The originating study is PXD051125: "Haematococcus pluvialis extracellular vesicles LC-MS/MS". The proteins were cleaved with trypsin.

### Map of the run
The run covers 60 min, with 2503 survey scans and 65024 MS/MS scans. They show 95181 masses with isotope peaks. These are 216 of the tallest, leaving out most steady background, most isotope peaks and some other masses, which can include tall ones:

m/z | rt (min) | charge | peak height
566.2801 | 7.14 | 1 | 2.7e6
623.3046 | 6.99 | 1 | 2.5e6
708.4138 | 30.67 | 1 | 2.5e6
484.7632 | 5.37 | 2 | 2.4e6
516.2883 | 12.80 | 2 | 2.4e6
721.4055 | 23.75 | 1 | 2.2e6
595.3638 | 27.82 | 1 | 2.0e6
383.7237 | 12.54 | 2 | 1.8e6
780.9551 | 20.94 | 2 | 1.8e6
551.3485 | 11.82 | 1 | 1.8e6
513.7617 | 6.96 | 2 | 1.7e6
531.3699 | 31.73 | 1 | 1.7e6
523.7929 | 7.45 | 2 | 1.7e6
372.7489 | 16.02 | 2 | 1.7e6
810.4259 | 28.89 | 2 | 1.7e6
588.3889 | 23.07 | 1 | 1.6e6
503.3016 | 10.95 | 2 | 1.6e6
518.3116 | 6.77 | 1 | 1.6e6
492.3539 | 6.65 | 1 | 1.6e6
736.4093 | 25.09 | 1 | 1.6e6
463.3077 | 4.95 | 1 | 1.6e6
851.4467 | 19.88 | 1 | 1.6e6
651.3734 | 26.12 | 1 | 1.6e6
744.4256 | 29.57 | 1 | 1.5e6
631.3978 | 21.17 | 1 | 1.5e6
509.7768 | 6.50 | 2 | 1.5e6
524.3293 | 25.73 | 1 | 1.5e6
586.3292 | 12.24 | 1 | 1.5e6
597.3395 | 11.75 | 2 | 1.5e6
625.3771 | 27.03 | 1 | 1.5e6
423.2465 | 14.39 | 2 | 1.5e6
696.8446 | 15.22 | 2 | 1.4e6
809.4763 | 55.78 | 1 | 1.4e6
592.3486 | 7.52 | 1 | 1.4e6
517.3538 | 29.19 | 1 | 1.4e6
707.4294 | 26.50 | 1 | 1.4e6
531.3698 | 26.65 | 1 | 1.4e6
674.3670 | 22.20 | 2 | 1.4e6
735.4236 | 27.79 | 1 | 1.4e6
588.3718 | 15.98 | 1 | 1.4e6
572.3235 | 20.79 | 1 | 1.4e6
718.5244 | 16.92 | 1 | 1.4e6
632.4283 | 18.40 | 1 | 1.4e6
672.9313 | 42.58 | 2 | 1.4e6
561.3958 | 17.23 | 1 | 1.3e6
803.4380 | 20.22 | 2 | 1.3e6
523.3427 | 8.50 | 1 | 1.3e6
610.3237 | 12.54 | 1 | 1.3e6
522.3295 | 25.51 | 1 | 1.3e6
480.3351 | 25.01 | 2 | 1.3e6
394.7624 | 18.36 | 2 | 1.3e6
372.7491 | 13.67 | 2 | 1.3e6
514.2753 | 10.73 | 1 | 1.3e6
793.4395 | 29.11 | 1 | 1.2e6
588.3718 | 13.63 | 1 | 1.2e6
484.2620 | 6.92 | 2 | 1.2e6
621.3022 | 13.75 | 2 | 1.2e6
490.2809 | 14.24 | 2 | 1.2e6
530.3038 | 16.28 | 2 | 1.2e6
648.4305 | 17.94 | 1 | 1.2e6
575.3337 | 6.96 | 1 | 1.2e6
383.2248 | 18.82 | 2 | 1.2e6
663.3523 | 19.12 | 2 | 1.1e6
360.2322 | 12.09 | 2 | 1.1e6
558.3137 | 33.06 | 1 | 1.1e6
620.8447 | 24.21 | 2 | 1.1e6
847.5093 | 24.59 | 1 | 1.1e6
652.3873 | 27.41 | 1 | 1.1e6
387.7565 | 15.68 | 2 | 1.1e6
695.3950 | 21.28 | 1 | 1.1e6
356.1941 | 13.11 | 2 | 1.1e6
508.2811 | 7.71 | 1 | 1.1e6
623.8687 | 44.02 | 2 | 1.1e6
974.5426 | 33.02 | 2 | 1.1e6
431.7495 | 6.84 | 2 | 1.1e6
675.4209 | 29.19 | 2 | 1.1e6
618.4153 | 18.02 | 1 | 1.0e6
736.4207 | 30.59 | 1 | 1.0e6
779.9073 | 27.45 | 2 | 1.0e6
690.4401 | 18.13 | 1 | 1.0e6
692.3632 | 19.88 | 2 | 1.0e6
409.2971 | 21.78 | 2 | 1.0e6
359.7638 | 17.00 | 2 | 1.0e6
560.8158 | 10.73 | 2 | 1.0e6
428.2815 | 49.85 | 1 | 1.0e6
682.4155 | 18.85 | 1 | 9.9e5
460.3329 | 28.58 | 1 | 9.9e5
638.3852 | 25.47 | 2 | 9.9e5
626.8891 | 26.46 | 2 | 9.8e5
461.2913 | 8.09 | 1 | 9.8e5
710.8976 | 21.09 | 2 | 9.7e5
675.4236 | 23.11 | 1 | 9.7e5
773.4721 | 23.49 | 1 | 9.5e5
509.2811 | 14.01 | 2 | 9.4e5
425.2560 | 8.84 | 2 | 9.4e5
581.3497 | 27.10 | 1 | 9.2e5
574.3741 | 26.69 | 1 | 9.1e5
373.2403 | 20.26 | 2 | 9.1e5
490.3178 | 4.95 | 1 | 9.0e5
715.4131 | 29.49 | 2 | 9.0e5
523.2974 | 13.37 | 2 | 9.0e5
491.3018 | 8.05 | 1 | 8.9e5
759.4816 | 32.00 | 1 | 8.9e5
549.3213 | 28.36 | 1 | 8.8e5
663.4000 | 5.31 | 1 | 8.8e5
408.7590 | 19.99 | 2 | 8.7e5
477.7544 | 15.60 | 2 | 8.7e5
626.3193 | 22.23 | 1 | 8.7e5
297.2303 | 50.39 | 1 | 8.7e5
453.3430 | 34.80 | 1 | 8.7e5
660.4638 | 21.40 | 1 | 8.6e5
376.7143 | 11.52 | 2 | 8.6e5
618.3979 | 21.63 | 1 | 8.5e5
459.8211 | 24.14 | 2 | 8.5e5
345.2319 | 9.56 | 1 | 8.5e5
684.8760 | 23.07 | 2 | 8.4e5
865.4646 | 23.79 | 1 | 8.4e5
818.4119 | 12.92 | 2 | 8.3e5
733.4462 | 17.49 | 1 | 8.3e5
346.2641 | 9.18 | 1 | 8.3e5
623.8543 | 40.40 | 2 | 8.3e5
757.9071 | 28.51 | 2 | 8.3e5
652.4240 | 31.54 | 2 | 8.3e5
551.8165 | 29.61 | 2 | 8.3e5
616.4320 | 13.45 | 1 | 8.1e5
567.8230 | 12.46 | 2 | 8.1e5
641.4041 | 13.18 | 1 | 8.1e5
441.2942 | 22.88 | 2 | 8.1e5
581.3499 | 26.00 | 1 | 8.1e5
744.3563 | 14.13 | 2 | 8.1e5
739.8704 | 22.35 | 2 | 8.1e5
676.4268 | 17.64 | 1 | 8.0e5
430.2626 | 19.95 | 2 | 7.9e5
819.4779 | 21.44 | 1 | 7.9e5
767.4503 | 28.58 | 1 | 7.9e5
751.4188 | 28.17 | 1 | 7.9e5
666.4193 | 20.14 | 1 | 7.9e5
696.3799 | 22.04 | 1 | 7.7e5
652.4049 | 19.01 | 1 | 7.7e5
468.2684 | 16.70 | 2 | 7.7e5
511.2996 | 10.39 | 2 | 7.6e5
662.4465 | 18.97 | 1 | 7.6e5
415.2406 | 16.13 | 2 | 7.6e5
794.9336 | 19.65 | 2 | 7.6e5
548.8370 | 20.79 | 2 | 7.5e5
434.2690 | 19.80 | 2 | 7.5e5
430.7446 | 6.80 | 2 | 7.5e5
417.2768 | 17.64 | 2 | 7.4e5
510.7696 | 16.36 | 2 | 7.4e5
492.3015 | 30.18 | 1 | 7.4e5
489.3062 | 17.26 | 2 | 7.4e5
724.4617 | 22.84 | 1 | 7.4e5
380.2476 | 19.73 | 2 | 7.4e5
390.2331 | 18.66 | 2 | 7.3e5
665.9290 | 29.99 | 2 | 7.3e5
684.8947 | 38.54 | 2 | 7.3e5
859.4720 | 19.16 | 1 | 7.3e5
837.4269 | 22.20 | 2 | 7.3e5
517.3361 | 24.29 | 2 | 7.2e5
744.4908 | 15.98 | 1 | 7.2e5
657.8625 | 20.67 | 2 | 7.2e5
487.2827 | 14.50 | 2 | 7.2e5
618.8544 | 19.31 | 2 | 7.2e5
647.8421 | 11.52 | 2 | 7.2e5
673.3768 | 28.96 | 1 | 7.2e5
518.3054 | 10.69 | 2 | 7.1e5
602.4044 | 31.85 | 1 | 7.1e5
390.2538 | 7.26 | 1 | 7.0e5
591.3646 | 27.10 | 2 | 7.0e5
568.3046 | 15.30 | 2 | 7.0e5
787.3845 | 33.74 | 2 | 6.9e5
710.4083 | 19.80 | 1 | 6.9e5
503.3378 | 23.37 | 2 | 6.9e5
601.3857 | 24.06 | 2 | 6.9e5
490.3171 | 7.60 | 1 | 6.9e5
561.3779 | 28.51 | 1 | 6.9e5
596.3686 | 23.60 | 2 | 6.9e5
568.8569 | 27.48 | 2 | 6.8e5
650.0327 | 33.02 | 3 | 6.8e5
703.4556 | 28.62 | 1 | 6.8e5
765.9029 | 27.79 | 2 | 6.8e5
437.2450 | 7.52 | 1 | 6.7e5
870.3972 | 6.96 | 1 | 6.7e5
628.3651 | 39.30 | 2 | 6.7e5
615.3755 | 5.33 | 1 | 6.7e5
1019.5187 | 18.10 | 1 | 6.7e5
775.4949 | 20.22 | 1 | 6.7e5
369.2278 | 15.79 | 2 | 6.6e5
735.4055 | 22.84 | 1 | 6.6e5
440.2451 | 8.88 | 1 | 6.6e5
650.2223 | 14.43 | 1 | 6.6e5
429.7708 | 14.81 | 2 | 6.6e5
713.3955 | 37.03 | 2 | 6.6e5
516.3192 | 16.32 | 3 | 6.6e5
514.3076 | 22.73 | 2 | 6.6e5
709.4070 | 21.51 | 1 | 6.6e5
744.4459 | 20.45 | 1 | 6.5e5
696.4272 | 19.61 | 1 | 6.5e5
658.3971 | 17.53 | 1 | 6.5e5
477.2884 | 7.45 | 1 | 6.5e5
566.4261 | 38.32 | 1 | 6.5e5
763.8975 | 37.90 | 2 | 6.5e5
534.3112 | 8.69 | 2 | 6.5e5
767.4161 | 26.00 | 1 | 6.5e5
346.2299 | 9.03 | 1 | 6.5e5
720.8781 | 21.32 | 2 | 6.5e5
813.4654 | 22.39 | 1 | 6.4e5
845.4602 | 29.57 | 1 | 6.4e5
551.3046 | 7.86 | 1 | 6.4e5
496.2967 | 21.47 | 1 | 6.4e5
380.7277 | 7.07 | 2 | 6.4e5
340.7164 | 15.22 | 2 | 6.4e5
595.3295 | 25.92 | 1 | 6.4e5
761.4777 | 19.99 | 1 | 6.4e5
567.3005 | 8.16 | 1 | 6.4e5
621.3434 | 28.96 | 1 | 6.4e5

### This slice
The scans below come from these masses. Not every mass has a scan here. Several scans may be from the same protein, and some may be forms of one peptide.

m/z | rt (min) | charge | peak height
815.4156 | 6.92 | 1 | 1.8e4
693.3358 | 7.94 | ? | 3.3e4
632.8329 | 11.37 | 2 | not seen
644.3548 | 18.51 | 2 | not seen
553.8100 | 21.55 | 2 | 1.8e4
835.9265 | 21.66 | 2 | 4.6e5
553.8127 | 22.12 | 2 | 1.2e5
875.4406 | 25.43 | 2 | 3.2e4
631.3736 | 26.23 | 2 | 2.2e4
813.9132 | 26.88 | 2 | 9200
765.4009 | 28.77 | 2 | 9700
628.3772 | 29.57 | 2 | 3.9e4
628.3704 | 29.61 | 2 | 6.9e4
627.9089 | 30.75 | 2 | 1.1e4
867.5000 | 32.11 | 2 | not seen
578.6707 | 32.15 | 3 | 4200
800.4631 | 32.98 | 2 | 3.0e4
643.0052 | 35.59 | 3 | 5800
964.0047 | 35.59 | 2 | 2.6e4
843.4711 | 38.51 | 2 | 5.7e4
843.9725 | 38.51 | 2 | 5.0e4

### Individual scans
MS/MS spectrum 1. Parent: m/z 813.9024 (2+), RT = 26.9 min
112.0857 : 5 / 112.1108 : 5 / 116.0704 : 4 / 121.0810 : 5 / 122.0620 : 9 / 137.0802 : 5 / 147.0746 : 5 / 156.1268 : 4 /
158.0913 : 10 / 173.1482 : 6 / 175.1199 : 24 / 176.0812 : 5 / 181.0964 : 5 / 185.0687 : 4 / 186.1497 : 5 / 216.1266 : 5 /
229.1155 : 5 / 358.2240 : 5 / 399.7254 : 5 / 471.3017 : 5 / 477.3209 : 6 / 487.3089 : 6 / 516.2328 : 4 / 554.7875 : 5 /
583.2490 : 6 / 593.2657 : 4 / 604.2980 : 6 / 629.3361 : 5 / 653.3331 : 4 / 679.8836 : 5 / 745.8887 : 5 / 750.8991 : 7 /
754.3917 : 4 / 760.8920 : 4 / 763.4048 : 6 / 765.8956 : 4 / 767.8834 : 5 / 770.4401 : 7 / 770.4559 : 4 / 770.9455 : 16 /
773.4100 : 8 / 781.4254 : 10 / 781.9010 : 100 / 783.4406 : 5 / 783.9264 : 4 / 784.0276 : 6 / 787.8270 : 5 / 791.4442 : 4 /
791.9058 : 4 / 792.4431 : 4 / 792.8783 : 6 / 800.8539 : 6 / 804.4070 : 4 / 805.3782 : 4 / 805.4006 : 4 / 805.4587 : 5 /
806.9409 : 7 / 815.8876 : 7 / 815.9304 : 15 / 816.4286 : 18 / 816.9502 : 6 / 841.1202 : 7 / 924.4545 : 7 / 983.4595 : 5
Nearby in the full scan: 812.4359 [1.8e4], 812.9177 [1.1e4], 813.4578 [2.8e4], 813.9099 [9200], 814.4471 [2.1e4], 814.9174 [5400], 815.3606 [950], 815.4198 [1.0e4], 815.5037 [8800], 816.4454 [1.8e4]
Annotation:
ion	m/z
y1 +R	175.12
b1 +[TMT6plex]-Q	358.22
y1-NH3	158.09
precursor-CH4SO^2	781.90
precursor-NH3^2	805.40
immonium R-NH3	112.09
Peptide matches: {"[TMT6plex]-QLEQYEDAVM[Oxidation]R": "uncertain"}

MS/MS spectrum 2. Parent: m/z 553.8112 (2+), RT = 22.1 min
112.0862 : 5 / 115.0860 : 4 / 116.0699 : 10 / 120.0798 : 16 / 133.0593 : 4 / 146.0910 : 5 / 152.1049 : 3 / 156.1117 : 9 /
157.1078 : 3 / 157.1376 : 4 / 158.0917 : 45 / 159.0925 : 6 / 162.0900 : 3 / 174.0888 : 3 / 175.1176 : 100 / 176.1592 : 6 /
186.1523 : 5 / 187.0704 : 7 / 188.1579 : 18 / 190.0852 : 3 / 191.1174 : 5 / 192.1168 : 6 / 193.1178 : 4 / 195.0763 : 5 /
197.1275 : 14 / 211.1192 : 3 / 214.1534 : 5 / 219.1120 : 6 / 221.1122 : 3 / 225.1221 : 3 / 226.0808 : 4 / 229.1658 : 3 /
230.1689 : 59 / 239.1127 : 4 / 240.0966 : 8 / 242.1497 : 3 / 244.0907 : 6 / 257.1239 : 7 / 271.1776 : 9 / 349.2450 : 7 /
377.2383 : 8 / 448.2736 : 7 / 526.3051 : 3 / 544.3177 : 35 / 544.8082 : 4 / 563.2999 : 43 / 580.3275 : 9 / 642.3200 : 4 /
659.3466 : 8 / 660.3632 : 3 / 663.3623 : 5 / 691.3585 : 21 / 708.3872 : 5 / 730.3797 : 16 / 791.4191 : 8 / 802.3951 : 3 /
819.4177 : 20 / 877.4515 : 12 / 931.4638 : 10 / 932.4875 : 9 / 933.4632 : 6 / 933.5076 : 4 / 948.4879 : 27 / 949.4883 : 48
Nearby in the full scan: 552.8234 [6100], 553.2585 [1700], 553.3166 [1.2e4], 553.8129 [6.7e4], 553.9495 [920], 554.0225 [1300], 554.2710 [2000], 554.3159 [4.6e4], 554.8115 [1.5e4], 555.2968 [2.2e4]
Annotation:
ion	m/z
y1 +R	175.12
y4 +QQL	544.32
y5 +D	659.35
y6 +A	730.38
b1 +[TMT6plex]-F	377.24
b2 +A	448.27
b3 +D	563.30
b4 +Q	691.36
b5 +Q	819.42
y1-H2O	157.11
y1-NH3	158.09
y2-NH3	271.18
y4-H2O	526.31
y5-NH3	642.32
b5-NH3	802.40
a1	349.25
a4	663.36
a5	791.42
precursor-H2O^2	544.81
internal AD	187.07
internal QL-CO	214.15
internal QL	242.15
internal DQ	244.09
internal QQ	257.12
immonium R-NH3	112.09
immonium F	120.08
whole tag	230.17
Peptide matches: {"[TMT6plex]-FADQQLR": "secure"}

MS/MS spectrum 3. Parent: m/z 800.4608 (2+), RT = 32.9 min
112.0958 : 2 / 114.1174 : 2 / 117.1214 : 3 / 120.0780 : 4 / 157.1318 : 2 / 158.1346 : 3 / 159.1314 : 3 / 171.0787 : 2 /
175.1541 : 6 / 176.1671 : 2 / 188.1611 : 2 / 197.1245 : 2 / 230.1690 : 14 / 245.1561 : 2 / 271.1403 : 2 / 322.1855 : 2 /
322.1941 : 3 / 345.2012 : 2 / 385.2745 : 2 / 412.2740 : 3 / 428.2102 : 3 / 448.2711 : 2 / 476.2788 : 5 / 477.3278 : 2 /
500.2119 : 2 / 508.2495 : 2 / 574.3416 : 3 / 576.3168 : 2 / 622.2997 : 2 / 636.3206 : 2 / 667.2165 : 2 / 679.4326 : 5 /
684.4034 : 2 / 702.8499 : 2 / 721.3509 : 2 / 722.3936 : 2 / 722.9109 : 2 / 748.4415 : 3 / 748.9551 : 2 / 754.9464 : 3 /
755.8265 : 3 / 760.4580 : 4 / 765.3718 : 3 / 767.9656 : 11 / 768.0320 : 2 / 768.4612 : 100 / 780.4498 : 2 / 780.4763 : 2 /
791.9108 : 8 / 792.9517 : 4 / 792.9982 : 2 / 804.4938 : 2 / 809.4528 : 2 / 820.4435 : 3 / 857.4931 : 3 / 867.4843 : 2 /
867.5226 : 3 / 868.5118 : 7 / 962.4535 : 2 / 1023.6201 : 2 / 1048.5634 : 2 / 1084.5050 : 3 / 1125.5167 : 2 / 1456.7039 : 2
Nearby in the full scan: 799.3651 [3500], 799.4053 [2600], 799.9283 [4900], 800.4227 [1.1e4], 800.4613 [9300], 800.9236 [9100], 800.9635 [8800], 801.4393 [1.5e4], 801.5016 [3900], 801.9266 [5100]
Annotation:
ion	m/z
y4	679.43
y5 +T	780.48
y6 +S	867.52
y8 +GV	1023.62
b2 +[TMT6plex]-M[Oxidation]V	476.28
b6	820.44
b7-CH4SO	857.49
a2	448.27
immonium F	120.08
whole tag	230.17
Peptide matches: {"[TMT6plex]-M[Oxidation]VTGVSTGFVK[TMT6plex]": "uncertain"}

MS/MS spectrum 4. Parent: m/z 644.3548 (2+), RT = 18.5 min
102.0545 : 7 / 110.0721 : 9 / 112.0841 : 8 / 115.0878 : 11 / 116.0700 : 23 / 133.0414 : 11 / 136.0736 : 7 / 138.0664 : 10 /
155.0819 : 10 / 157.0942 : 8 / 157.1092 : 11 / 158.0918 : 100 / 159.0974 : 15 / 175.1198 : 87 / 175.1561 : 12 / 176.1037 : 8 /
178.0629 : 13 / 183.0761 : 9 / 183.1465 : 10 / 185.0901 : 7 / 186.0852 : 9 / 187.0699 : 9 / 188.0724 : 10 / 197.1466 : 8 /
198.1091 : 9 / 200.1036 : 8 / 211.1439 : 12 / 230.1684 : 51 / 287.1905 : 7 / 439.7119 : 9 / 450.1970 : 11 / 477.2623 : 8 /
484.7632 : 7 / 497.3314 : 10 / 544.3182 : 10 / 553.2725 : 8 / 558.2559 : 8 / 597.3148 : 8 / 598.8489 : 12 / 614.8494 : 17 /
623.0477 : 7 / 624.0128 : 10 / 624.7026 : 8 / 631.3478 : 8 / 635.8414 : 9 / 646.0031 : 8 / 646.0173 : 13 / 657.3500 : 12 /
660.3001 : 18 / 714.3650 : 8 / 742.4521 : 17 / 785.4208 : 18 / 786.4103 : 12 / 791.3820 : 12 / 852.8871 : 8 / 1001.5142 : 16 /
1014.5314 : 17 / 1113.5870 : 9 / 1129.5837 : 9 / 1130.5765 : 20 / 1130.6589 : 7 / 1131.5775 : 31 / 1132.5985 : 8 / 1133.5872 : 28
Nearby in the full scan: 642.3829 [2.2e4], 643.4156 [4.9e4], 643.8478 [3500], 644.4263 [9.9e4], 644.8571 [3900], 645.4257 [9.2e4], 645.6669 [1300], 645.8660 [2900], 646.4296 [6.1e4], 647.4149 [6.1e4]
Annotation:
ion	m/z
y1 +R	175.12
y5	631.35
y6 +C[Carbamidomethyl]	791.38
y8 +PL	1001.51
b1 +[TMT6plex]-G	287.19
b3 +PL	497.33
b4 +C[Carbamidomethyl]	657.35
b5 +Q	785.42
b7 +TQ	1014.53
b8 +V	1113.59
y1-H2O	157.11
y1-NH3	158.09
precursor-NH3^2	635.84
immonium C(cam)	133.04
whole tag	230.17
y1-NH3+i	159.10
Peptide matches: {"[TMT6plex]-GPLC[Carbamidomethyl]QTQVR": "secure"}

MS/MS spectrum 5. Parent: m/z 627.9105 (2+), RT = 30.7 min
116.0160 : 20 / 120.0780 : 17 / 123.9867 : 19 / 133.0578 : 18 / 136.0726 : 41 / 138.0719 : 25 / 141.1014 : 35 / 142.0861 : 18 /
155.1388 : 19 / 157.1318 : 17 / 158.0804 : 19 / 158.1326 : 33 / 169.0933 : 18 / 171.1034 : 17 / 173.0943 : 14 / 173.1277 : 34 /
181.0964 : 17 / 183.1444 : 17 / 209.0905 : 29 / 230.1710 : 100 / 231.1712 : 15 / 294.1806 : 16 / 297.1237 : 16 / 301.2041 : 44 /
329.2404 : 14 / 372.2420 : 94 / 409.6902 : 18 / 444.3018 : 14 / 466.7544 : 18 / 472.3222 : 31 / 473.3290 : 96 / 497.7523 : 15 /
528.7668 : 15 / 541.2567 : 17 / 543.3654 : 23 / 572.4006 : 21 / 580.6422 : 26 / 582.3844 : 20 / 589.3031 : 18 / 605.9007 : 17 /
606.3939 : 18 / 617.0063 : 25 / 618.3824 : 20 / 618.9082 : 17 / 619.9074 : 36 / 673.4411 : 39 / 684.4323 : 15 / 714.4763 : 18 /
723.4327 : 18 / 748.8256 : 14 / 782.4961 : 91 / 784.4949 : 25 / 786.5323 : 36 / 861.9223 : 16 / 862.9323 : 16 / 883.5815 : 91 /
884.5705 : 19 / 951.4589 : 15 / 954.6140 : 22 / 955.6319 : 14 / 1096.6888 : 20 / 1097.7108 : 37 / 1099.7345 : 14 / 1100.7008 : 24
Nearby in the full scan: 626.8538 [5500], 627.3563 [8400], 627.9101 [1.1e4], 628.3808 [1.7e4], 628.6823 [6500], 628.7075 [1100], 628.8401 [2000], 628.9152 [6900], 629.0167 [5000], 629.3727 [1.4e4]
Annotation:
ion	m/z
y2 +PK[TMT6plex]	473.33
y3 +V	572.40
y4 +T	673.44
y5 +I	786.53
y6 +P	883.58
y7 +A	954.61
b1 +[TMT6plex]-A	301.20
b2 +A	372.24
b4 +PI	582.38
b6 +TV	782.50
precursor-H2O^2	618.91
whole tag	230.17
Peptide matches: {"[TMT6plex]-AAPITVPK[TMT6plex]": "secure"}

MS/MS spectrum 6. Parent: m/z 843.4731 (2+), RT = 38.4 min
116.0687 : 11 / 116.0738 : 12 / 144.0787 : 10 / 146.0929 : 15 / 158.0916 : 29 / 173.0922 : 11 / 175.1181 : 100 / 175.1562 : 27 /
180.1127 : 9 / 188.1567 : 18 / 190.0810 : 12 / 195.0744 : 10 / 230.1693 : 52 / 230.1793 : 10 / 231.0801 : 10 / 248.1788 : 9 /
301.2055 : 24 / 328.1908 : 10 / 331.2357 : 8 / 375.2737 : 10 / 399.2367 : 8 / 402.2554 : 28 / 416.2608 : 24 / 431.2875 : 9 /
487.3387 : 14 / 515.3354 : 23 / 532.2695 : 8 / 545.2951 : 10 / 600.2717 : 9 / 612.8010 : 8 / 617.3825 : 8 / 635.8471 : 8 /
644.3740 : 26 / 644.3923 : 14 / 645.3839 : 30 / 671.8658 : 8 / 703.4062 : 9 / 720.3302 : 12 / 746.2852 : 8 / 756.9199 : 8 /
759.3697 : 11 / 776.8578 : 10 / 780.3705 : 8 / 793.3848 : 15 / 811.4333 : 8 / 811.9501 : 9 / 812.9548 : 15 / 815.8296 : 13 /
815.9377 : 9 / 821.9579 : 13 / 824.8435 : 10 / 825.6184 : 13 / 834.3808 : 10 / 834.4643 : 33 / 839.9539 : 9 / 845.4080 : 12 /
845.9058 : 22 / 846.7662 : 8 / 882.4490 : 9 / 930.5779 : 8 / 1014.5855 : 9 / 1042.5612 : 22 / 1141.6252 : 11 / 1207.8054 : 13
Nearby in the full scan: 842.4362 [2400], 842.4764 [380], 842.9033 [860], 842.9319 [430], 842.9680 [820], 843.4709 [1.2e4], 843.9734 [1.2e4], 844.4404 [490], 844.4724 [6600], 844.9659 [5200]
Annotation:
ion	m/z
y1 +R	175.12
y4 +AGL	416.26
y5 +E	545.30
y9	1042.56
b1 +[TMT6plex]-A	301.21
b2 +T	402.26
b3 +I	515.34
b4 +E	644.37
b8	1141.63
y1-NH3	158.09
y3-NH3	328.19
y4-NH3	399.24
a3	487.34
precursor-H2O^2	834.46
whole tag	230.17
Peptide matches: {"[TMT6plex]-ATIEQQLQEAGLR": "secure"}

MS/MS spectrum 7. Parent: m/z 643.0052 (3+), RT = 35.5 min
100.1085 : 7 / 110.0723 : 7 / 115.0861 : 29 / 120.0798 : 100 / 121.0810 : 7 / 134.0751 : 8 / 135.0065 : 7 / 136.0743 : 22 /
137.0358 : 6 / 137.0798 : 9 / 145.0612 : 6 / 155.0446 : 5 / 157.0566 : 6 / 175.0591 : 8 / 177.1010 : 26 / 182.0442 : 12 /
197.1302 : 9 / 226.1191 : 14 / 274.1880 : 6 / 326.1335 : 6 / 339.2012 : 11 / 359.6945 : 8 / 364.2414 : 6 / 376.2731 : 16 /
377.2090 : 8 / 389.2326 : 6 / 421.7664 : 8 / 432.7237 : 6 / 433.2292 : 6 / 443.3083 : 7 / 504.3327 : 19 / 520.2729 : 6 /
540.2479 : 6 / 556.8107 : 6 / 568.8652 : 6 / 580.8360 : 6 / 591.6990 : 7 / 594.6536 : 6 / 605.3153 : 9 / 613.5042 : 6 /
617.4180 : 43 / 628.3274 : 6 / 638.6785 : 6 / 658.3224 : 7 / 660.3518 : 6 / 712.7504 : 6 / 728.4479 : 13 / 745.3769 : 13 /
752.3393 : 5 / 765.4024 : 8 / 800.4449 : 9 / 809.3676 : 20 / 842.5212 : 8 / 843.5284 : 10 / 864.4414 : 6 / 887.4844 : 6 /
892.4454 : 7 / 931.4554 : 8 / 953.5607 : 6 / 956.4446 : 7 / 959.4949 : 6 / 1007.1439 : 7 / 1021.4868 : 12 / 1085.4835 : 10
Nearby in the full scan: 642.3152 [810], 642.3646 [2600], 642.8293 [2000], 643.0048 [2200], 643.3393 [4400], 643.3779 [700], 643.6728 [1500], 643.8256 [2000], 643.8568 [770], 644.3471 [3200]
Annotation:
ion	m/z
y1 +K[TMT6plex]	376.27
y2 +Q	504.33
y3 +I	617.42
y5 +PQ	842.52
y5^2	421.77
b1 +[TMT6plex]-M[Oxidation]	377.21
b3 +LD	605.32
b4 +M[Oxidation]	752.34
b5 +G	809.37
b6 +F	956.44
b7 +E	1085.48
y4-NH3	728.45
y6-H2O	953.56
b5-CH4SO	745.38
b6-CH4SO	892.45
b7-CH4SO	1021.49
internal PQI	339.20
immonium F	120.08
Peptide matches: {"[TMT6plex]-M[Oxidation]LDM[Oxidation]GFEPQIQK[TMT6plex]": "secure"}

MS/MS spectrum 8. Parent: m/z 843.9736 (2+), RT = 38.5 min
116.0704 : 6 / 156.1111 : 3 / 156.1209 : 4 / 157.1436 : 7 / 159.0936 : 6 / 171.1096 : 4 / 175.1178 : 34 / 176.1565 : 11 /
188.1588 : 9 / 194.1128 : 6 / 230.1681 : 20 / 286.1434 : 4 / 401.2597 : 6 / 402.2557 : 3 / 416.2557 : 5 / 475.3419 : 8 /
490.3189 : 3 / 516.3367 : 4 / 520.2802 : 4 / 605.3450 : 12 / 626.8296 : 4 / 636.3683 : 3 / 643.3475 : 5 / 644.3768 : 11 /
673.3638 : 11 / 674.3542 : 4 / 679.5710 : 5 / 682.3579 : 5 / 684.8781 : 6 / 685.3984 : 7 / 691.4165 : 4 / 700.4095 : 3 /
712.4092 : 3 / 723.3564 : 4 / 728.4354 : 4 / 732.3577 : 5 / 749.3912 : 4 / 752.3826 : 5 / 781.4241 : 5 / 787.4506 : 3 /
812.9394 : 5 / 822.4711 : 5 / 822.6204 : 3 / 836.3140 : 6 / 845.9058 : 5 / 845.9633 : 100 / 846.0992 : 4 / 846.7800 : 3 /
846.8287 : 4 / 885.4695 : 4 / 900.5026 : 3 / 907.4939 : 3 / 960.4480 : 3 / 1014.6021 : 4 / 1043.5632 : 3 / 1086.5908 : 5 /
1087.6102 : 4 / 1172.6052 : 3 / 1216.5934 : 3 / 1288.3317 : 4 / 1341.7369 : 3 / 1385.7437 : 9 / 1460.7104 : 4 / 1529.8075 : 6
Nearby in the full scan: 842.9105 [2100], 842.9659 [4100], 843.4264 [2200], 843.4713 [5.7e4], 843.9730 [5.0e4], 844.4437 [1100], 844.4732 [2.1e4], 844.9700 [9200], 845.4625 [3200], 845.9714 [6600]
Annotation:
ion	m/z
y1 +R	175.12
y4 +AGL	416.26
y6 +QE	673.36
y12	1385.74
b2 +[TMT6plex]-AT	402.26
b4 +IE	644.38
b6 +QQ	900.50
b10	1341.74
Peptide matches: {"[TMT6plex]-ATIEQQLQEAGLR picked at isotope +1": "secure"}

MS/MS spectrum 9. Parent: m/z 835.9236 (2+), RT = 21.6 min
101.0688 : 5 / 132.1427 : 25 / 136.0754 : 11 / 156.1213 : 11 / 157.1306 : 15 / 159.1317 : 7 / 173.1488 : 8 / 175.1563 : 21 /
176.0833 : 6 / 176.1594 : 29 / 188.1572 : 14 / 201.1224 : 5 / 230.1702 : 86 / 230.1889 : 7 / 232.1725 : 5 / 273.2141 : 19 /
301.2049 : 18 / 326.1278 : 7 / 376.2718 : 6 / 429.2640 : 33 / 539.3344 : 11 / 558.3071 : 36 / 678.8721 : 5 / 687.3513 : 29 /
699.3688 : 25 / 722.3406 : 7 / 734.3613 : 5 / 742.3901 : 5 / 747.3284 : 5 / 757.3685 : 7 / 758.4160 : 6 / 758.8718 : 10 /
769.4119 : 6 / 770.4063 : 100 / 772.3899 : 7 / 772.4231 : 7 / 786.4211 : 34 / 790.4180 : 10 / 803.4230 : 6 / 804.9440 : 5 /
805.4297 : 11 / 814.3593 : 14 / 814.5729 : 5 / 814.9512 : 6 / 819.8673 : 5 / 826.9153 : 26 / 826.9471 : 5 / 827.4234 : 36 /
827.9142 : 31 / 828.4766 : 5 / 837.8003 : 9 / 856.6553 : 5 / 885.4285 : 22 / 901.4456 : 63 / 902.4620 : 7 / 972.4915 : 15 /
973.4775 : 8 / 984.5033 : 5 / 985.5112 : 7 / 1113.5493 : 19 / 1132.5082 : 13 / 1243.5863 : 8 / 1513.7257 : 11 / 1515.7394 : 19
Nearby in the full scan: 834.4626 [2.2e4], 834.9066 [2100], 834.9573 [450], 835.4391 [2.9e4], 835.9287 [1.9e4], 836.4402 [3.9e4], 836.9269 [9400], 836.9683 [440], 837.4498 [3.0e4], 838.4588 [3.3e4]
Annotation:
ion	m/z
y1 +K[TMT6plex]	376.27
y2 +Y	539.33
y3 +C[Carbamidomethyl]	699.37
y4 +A	770.41
y5 +D	885.43
y6 +V	984.50
y7 +E	1113.55
b1 +[TMT6plex]-A	301.20
b2 +Q	429.26
b3 +E	558.31
b4 +E	687.35
b5 +V	786.42
b6 +D	901.45
b7 +A	972.49
b8 +C[Carbamidomethyl]	1132.51
a1	273.21
precursor-H2O^2	826.92
precursor-NH3^2	827.42
immonium Y	136.08
whole tag	230.17
Peptide matches: {"[TMT6plex]-AQEEVDAC[Carbamidomethyl]YK[TMT6plex]": "secure"}

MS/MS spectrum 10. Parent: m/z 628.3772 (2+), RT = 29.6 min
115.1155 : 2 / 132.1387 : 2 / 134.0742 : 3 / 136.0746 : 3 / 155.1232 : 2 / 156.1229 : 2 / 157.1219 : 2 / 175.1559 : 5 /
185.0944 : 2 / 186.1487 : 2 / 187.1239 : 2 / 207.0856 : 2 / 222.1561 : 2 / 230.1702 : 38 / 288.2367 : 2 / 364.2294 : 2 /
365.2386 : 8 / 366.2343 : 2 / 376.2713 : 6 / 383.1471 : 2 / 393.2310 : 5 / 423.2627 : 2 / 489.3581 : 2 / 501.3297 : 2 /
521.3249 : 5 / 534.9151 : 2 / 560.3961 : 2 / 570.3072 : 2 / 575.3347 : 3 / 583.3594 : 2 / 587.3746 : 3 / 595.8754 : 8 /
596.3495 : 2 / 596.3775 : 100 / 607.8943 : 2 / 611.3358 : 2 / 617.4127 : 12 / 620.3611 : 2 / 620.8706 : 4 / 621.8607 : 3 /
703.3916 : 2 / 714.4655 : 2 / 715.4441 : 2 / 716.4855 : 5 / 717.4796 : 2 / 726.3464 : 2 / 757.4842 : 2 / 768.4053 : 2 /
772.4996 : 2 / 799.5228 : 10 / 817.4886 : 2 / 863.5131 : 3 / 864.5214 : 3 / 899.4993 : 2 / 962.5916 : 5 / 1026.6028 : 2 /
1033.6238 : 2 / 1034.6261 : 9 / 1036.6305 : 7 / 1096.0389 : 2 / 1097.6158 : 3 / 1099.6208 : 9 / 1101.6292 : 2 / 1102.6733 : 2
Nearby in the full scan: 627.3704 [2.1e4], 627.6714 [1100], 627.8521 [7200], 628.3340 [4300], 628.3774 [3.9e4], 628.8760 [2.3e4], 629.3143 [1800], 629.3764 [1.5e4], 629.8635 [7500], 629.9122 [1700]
Annotation:
ion	m/z
y1 +K[TMT6plex]	376.27
y2 +L	489.36
y3 +A	560.40
y4 +G	617.41
y5 +V	716.49
y6 +M[Oxidation]	863.51
b1 +[TMT6plex]-Y	393.23
y6-CH4SO	799.52
b3-CH4SO	575.33
b5-CH4SO	703.39
a1	365.24
a3	611.34
precursor-CH4SO^2	596.38
immonium Y	136.07
whole tag	230.17
y6+i	864.52
Peptide matches: {"[TMT6plex]-YM[Oxidation]VGALK[TMT6plex]": "probable"}

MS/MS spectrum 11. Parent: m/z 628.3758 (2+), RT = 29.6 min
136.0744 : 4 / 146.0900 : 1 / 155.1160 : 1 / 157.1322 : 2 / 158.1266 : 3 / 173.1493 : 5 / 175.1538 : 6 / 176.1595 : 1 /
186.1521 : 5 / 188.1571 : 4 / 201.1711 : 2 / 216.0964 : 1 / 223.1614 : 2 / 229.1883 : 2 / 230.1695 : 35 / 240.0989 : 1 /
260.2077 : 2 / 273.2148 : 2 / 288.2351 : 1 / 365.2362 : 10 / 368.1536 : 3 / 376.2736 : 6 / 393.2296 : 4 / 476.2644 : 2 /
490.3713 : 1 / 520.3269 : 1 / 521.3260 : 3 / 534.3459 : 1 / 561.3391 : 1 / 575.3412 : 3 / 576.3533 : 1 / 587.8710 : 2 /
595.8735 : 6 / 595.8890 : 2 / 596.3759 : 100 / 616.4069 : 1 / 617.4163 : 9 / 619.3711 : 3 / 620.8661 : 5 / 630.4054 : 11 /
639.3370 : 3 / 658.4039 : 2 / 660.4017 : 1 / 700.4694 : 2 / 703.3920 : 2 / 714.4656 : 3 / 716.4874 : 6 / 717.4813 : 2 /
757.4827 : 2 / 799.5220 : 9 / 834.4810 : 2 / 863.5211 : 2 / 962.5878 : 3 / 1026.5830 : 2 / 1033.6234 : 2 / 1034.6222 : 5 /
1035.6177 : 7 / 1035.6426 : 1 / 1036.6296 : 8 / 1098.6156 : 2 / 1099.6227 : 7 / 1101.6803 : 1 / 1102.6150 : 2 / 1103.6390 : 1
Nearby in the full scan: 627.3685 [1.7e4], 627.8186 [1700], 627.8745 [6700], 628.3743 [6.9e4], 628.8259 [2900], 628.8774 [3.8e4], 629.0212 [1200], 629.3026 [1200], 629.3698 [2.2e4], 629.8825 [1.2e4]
The same precursor as scan 10 and at about the same time. Recurring here: that scan's b1, y1, y4, y5 and y6.
Annotation:
ion	m/z
y1 +K[TMT6plex]	376.27
y4 +GAL	617.42
y5 +V	716.49
y6 +M[Oxidation]	863.52
b1 +[TMT6plex]-Y	393.23
b3 +M[Oxidation]V	639.34
y6-CH4SO	799.52
b3-CH4SO	575.34
b5-CH4SO	703.39
a1	365.24
precursor-CH4SO^2	596.38
precursor-H2O^2	619.37
immonium Y	136.07
whole tag	230.17
Peptide matches: {"[TMT6plex]-YM[Oxidation]VGALK[TMT6plex]": "probable"}

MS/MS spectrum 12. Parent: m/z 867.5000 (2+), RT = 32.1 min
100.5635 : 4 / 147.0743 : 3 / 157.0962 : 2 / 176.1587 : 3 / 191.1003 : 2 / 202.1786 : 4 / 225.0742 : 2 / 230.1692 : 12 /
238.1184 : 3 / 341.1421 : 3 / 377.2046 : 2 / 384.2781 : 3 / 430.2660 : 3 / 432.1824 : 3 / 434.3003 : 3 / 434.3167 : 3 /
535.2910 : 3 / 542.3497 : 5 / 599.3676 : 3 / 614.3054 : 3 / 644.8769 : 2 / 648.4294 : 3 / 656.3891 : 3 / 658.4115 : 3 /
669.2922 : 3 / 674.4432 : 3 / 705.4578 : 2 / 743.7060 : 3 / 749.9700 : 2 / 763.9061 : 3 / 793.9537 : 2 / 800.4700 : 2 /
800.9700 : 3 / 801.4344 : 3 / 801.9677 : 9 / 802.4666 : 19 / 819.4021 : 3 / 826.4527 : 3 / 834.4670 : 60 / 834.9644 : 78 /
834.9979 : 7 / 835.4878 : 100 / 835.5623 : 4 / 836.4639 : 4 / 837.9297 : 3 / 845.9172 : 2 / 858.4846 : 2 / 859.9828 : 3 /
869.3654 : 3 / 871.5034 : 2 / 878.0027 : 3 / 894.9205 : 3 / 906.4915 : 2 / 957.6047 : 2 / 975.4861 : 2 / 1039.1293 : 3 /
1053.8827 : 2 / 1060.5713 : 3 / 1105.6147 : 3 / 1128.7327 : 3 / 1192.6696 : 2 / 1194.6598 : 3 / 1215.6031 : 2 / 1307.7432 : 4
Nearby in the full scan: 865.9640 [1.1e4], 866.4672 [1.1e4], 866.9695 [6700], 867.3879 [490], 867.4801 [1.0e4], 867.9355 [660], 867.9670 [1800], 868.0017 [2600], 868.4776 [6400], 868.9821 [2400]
Annotation:
ion	m/z
y5	674.44
y11	1192.67
b3 +[TMT6plex]-AQL	542.35
b4 +G	599.37
b5 +G	656.39
b9	1060.57
precursor-H2O^2	858.48
whole tag	230.17
Peptide matches: {"[TMT6plex]-AQLGGGSLM[Oxidation]AGGLK[TMT6plex]": "probable"}

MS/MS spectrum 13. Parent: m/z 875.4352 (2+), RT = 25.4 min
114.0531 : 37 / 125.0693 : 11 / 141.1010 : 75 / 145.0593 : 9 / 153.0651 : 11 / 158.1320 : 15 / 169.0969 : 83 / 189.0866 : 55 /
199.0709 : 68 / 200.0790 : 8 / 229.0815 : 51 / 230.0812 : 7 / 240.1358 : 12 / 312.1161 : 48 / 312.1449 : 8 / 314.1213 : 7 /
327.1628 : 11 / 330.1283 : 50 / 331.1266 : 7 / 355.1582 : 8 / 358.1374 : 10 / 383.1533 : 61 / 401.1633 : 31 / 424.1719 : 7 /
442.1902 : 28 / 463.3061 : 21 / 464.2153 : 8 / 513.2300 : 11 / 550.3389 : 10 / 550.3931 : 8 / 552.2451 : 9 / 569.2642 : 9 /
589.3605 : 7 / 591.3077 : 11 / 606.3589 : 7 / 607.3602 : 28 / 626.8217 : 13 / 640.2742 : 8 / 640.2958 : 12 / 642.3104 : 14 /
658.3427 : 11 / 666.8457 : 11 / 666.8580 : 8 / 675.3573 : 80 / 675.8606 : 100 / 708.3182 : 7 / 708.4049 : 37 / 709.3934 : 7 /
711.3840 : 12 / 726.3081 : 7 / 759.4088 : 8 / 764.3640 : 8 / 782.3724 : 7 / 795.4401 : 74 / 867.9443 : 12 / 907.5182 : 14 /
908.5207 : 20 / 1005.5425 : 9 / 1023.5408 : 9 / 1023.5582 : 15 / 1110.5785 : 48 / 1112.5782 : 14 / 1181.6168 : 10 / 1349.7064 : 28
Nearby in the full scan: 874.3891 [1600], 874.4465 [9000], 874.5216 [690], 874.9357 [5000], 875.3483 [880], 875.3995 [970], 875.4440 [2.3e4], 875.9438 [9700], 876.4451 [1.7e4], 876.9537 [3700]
Annotation:
ion	m/z
y2 +SK[TMT6plex]	463.31
y3 +S	550.34
y4 +G	607.36
y5 +T	708.40
y6 +S	795.44
y7 +L	908.52
y8 +D	1023.56
y9 +S	1110.58
y10 +A	1181.62
y10^2	591.31
y11^2 +A	626.82
y12 +P	1349.71
y12^2	675.36
b1 +[Acetyl]-A	114.05
b2 +D	229.08
b3 +T	330.13
b4 +A	401.16
b7 +PAA	640.30
y8-H2O	1005.54
y12-NH3^2	666.85
b3-H2O	312.12
b4-H2O	383.15
internal AP-CO	141.10
internal GS	145.06
internal AP	169.10
internal ST	189.09
internal APA	240.14
internal PAAS	327.16
internal PAASD	442.19
y12^2+i	675.86
Peptide matches: {"[Acetyl]-ADTAPAASDLSTGSSK[TMT6plex]": "secure"}

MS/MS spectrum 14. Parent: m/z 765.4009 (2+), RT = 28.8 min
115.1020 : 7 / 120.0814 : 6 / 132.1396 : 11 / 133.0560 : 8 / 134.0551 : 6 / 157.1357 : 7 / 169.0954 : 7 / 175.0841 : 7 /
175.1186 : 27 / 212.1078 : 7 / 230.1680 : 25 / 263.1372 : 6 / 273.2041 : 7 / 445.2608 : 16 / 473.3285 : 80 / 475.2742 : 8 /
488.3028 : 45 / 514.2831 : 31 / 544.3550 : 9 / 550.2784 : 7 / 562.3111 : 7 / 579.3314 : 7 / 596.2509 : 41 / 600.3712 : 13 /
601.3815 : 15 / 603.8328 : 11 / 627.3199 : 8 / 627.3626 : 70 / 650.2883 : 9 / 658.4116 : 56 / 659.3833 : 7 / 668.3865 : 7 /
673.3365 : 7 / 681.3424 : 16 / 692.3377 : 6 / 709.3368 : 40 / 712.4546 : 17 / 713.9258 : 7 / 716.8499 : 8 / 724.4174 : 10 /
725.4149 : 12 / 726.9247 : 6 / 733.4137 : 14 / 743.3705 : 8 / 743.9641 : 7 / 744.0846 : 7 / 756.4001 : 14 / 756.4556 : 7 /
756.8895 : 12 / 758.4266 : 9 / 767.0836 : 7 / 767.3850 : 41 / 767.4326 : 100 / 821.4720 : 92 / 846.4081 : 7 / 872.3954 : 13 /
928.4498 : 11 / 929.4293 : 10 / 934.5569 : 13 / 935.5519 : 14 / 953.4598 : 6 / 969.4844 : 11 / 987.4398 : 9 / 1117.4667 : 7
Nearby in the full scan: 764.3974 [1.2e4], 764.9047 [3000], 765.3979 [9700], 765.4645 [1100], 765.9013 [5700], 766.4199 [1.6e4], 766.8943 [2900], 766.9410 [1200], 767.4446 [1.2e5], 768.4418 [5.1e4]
Annotation:
ion	m/z
y2 +PK[TMT6plex]	473.33
y3 +A	544.36
y4 +G	601.38
y5 +G	658.41
y6 +Y	821.47
y7 +L	934.56
b2 +[TMT6plex]-NT	445.26
b3 +C[Trioxidation]	596.25
b4 +L	709.34
b5 +Y	872.40
b6 +G	929.43
a4	681.34
precursor-H2O^2	756.40
precursor-NH3^2	756.89
whole tag	230.17
y7+i	935.55
Peptide matches: {"[TMT6plex]-NTC[Trioxidation]LYGGAPK[TMT6plex]": "probable"}

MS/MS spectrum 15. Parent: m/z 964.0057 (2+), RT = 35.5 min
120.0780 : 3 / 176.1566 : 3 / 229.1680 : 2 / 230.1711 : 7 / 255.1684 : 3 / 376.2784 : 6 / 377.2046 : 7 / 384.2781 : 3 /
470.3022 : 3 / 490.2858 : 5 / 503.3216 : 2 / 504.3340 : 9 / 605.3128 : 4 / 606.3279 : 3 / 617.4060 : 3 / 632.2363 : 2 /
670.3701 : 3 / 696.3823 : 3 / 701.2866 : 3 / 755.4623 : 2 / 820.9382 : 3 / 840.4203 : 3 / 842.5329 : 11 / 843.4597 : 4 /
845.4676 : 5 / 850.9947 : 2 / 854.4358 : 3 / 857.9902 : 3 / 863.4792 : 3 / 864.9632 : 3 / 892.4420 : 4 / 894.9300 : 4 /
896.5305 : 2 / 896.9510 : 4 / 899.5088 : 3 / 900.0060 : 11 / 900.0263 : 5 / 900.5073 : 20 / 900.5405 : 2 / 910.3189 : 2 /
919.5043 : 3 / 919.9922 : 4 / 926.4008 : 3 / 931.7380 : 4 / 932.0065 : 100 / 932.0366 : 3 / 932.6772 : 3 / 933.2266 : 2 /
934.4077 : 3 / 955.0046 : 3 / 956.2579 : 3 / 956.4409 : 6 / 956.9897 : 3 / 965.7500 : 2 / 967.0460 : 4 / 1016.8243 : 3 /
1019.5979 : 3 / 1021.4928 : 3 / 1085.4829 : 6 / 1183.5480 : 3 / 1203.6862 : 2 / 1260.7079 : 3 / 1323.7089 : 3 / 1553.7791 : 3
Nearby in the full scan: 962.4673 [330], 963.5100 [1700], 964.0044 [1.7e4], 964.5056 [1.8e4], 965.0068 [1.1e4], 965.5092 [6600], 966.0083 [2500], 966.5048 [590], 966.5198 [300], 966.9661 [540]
The same neutral mass as scan 7, in a different charge state and at about the same time. Recurring here: that scan's b1, b3, b6, b7, y1, y2 and y5.
Annotation:
ion	m/z
y1 +K[TMT6plex]	376.28
y2 +Q	504.33
y5 +PQI	842.53
b1 +[TMT6plex]-M[Oxidation]	377.20
b2 +L	490.29
b3 +D	605.31
b6 +M[Oxidation]GF	956.44
b7 +E	1085.48
b6-CH4SO	892.44
precursor-CH4SO^2	932.01
precursor-H2O^2	955.00
immonium F	120.08
whole tag	230.17
Peptide matches: {"[TMT6plex]-M[Oxidation]LDM[Oxidation]GFEPQIQK[TMT6plex]": "secure"}

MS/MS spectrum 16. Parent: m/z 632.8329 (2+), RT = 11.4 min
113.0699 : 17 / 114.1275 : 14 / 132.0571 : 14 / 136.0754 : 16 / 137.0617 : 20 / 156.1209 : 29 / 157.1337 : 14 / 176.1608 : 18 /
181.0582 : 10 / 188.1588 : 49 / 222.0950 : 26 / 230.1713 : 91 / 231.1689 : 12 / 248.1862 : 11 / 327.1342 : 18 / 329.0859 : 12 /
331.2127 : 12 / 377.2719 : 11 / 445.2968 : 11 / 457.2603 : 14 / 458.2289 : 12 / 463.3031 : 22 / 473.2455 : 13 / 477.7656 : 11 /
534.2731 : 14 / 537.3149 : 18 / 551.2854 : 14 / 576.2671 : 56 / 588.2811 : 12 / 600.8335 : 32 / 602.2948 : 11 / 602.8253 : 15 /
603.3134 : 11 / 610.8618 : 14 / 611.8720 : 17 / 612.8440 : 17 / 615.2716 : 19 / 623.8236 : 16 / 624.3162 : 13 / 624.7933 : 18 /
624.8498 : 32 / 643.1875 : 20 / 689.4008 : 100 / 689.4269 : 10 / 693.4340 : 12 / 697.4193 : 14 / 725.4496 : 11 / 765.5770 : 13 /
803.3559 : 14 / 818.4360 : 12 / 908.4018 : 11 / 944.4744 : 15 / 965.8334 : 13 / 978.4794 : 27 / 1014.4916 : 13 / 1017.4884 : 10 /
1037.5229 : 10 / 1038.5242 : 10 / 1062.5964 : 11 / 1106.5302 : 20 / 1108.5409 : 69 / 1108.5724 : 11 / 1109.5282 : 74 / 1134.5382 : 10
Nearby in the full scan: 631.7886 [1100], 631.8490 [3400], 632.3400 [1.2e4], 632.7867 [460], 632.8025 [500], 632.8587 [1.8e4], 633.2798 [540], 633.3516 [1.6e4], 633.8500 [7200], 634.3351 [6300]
Annotation:
ion	m/z
y2 +SK[TMT6plex]	463.30
y4 +PE	689.40
y5 +E	818.44
y6 +C[Carbamidomethyl]	978.48
b3 +[TMT6plex]-GC[Carbamidomethyl]E	576.27
y2-H2O	445.30
precursor-H2O^2	623.82
precursor-NH3^2	624.32
whole tag	230.17
Peptide matches: {"[TMT6plex]-GC[Carbamidomethyl]EPESK[TMT6plex]": "probable"}

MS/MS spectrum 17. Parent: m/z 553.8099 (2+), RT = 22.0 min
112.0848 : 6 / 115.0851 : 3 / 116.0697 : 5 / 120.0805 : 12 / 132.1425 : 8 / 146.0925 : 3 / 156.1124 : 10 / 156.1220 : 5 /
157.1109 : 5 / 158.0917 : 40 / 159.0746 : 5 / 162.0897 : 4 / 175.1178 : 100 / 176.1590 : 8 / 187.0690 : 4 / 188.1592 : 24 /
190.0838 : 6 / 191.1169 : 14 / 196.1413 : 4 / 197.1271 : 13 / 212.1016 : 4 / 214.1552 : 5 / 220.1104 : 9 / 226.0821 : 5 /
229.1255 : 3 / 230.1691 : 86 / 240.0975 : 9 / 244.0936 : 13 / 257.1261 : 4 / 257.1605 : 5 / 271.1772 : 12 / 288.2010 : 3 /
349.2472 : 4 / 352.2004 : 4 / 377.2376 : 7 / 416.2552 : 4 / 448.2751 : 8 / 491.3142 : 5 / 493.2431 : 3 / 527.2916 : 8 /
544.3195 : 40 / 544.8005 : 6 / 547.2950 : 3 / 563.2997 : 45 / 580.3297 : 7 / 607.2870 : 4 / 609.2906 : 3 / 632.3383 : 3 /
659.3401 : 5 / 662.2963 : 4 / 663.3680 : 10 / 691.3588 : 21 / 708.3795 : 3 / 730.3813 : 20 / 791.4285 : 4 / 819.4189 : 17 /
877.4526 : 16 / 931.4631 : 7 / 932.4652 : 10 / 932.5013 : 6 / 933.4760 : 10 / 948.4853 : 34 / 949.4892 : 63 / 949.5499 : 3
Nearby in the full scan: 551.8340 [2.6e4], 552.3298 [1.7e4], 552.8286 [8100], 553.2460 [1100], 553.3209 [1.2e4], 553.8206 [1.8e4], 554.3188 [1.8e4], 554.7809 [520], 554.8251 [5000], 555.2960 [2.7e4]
The same precursor as scan 2 and at about the same time. Shared peaks include that scan's b2, b3, b4, b5, y1, y4, y5 and y6.
Annotation:
ion	m/z
y1 +R	175.12
y2 +L	288.20
y3 +Q	416.26
y4 +Q	544.32
y5 +D	659.34
y6 +A	730.38
b1 +[TMT6plex]-F	377.24
b2 +A	448.28
b3 +D	563.30
b4 +Q	691.36
b5 +Q	819.42
b6 +L	932.50
y1-NH3	158.09
y2-NH3	271.18
y4-NH3	527.29
a1	349.25
a4	663.37
precursor-H2O^2	544.80
internal AD-CO	159.07
internal AD	187.07
internal DQ	244.09
immonium F	120.08
whole tag	230.17
Peptide matches: {"[TMT6plex]-FADQQLR": "secure"}

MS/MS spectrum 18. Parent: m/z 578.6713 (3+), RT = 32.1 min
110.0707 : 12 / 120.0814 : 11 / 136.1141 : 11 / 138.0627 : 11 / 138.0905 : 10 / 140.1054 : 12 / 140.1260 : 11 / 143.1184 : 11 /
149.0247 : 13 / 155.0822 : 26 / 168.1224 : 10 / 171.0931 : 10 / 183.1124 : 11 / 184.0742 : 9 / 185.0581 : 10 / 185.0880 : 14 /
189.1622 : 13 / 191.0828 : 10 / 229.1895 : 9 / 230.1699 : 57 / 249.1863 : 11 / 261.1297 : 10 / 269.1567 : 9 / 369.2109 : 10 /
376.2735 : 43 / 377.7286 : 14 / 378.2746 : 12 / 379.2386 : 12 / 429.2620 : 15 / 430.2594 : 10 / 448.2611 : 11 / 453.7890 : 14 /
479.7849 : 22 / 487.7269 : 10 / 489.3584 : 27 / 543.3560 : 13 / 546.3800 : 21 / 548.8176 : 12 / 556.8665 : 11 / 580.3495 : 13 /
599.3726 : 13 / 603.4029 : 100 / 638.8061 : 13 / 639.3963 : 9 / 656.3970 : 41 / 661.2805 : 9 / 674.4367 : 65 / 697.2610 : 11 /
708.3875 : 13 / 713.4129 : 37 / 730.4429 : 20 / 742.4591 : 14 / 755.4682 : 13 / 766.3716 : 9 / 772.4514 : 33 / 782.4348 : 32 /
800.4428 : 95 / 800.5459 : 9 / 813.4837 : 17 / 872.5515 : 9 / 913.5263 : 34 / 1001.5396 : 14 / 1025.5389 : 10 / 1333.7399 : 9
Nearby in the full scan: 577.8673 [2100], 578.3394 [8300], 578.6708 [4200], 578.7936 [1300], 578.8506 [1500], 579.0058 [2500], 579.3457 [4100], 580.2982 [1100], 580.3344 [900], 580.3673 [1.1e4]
The same neutral mass as scan 12, in a different charge state and at about the same time. Recurring here: scan 12's b4, b5 and y5.
Annotation:
ion	m/z
y1 +K[TMT6plex]	376.27
y2 +L	489.36
y3 +G	546.38
y4 +G	603.40
y5 +A	674.44
b2 +[TMT6plex]-AQ	429.26
b4 +LG	599.37
b5 +G	656.40
b6 +G	713.41
b7 +S	800.44
b8 +L	913.53
y13-H2O^2	708.39
b7-H2O	782.43
a7	772.45
whole tag	230.17
Peptide matches: {"[TMT6plex]-AQLGGGSLM[Oxidation]AGGLK[TMT6plex]": "secure"}

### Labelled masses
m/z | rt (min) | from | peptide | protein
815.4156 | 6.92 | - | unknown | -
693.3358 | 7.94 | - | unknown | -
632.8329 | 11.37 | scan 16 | [TMT6plex]-GC[Carbamidomethyl]EPESK[TMT6plex] | Uncharacterized protein (A0A699ZU22)
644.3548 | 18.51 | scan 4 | [TMT6plex]-GPLC[Carbamidomethyl]QTQVR | Uncharacterized protein (A0A699ZU22)
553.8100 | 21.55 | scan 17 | [TMT6plex]-FADQQLR | Ribosomal protein (A0A699ZPR7)
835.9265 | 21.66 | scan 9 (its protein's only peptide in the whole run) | [TMT6plex]-AQEEVDAC[Carbamidomethyl]YK[TMT6plex] | Alpha-1,4 glucan phosphorylase (A0A699Z5S4) (rests on one peptide)
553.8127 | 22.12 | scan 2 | [TMT6plex]-FADQQLR | Ribosomal protein (A0A699ZPR7)
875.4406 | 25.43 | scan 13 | [Acetyl]-ADTAPAASDLSTGSSK[TMT6plex] | U6 small ribonucleoprotein F (A0A699ZP30)
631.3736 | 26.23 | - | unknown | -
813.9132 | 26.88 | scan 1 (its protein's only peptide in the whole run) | [TMT6plex]-QLEQYEDAVM[Oxidation]R (uncertain) | Uncharacterized protein (A0A699Z1Z3), if the peptide is right (rests on one peptide)
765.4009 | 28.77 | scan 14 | [TMT6plex]-NTC[Trioxidation]LYGGAPK[TMT6plex] | RNA helicase (A0A699ZHN5)
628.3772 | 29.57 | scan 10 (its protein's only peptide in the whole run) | [TMT6plex]-YM[Oxidation]VGALK[TMT6plex] | 3-phosphoshikimate 1-carboxyvinyltransferase (A0A699YI23) (rests on one peptide)
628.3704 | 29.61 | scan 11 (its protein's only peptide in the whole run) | [TMT6plex]-YM[Oxidation]VGALK[TMT6plex] | 3-phosphoshikimate 1-carboxyvinyltransferase (A0A699YI23) (rests on one peptide)
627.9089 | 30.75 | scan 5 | [TMT6plex]-AAPITVPK[TMT6plex] | Large ribosomal subunit protein uL6c (A0A699ZLM9)
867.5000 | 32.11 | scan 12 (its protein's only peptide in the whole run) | [TMT6plex]-AQLGGGSLM[Oxidation]AGGLK[TMT6plex] | Rhomboid-like protease (A0A699Z5K2) (rests on one peptide)
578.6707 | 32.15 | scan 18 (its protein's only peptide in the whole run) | [TMT6plex]-AQLGGGSLM[Oxidation]AGGLK[TMT6plex] | Rhomboid-like protease (A0A699Z5K2) (rests on one peptide)
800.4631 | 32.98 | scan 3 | [TMT6plex]-M[Oxidation]VTGVSTGFVK[TMT6plex] (uncertain) | Large ribosomal subunit protein uL6c (A0A699ZLM9), if the peptide is right
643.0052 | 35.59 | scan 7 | [TMT6plex]-M[Oxidation]LDM[Oxidation]GFEPQIQK[TMT6plex] | RNA helicase (A0A699ZHN5)
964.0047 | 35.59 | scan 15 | [TMT6plex]-M[Oxidation]LDM[Oxidation]GFEPQIQK[TMT6plex] | RNA helicase (A0A699ZHN5)
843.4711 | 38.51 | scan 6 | [TMT6plex]-ATIEQQLQEAGLR | Uncharacterized protein (A0A699ZU22)
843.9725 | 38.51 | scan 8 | [TMT6plex]-ATIEQQLQEAGLR picked at isotope +1 | Uncharacterized protein (A0A699ZU22)

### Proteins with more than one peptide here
- Scans 4, 6, 8 and 16: 3 peptides of Uncharacterized protein (HaLaN_20658, A0A699ZU22, Haematococcus lacustris). These scans cover residues 70-82, 87-93 and 184-192 of its 241 residues.
- Scans 7, 14 and 15: 2 peptides of RNA helicase (HaLaN_18775, A0A699ZHN5, Haematococcus lacustris). These scans cover residues 75-84 and 114-125 of its 716 residues.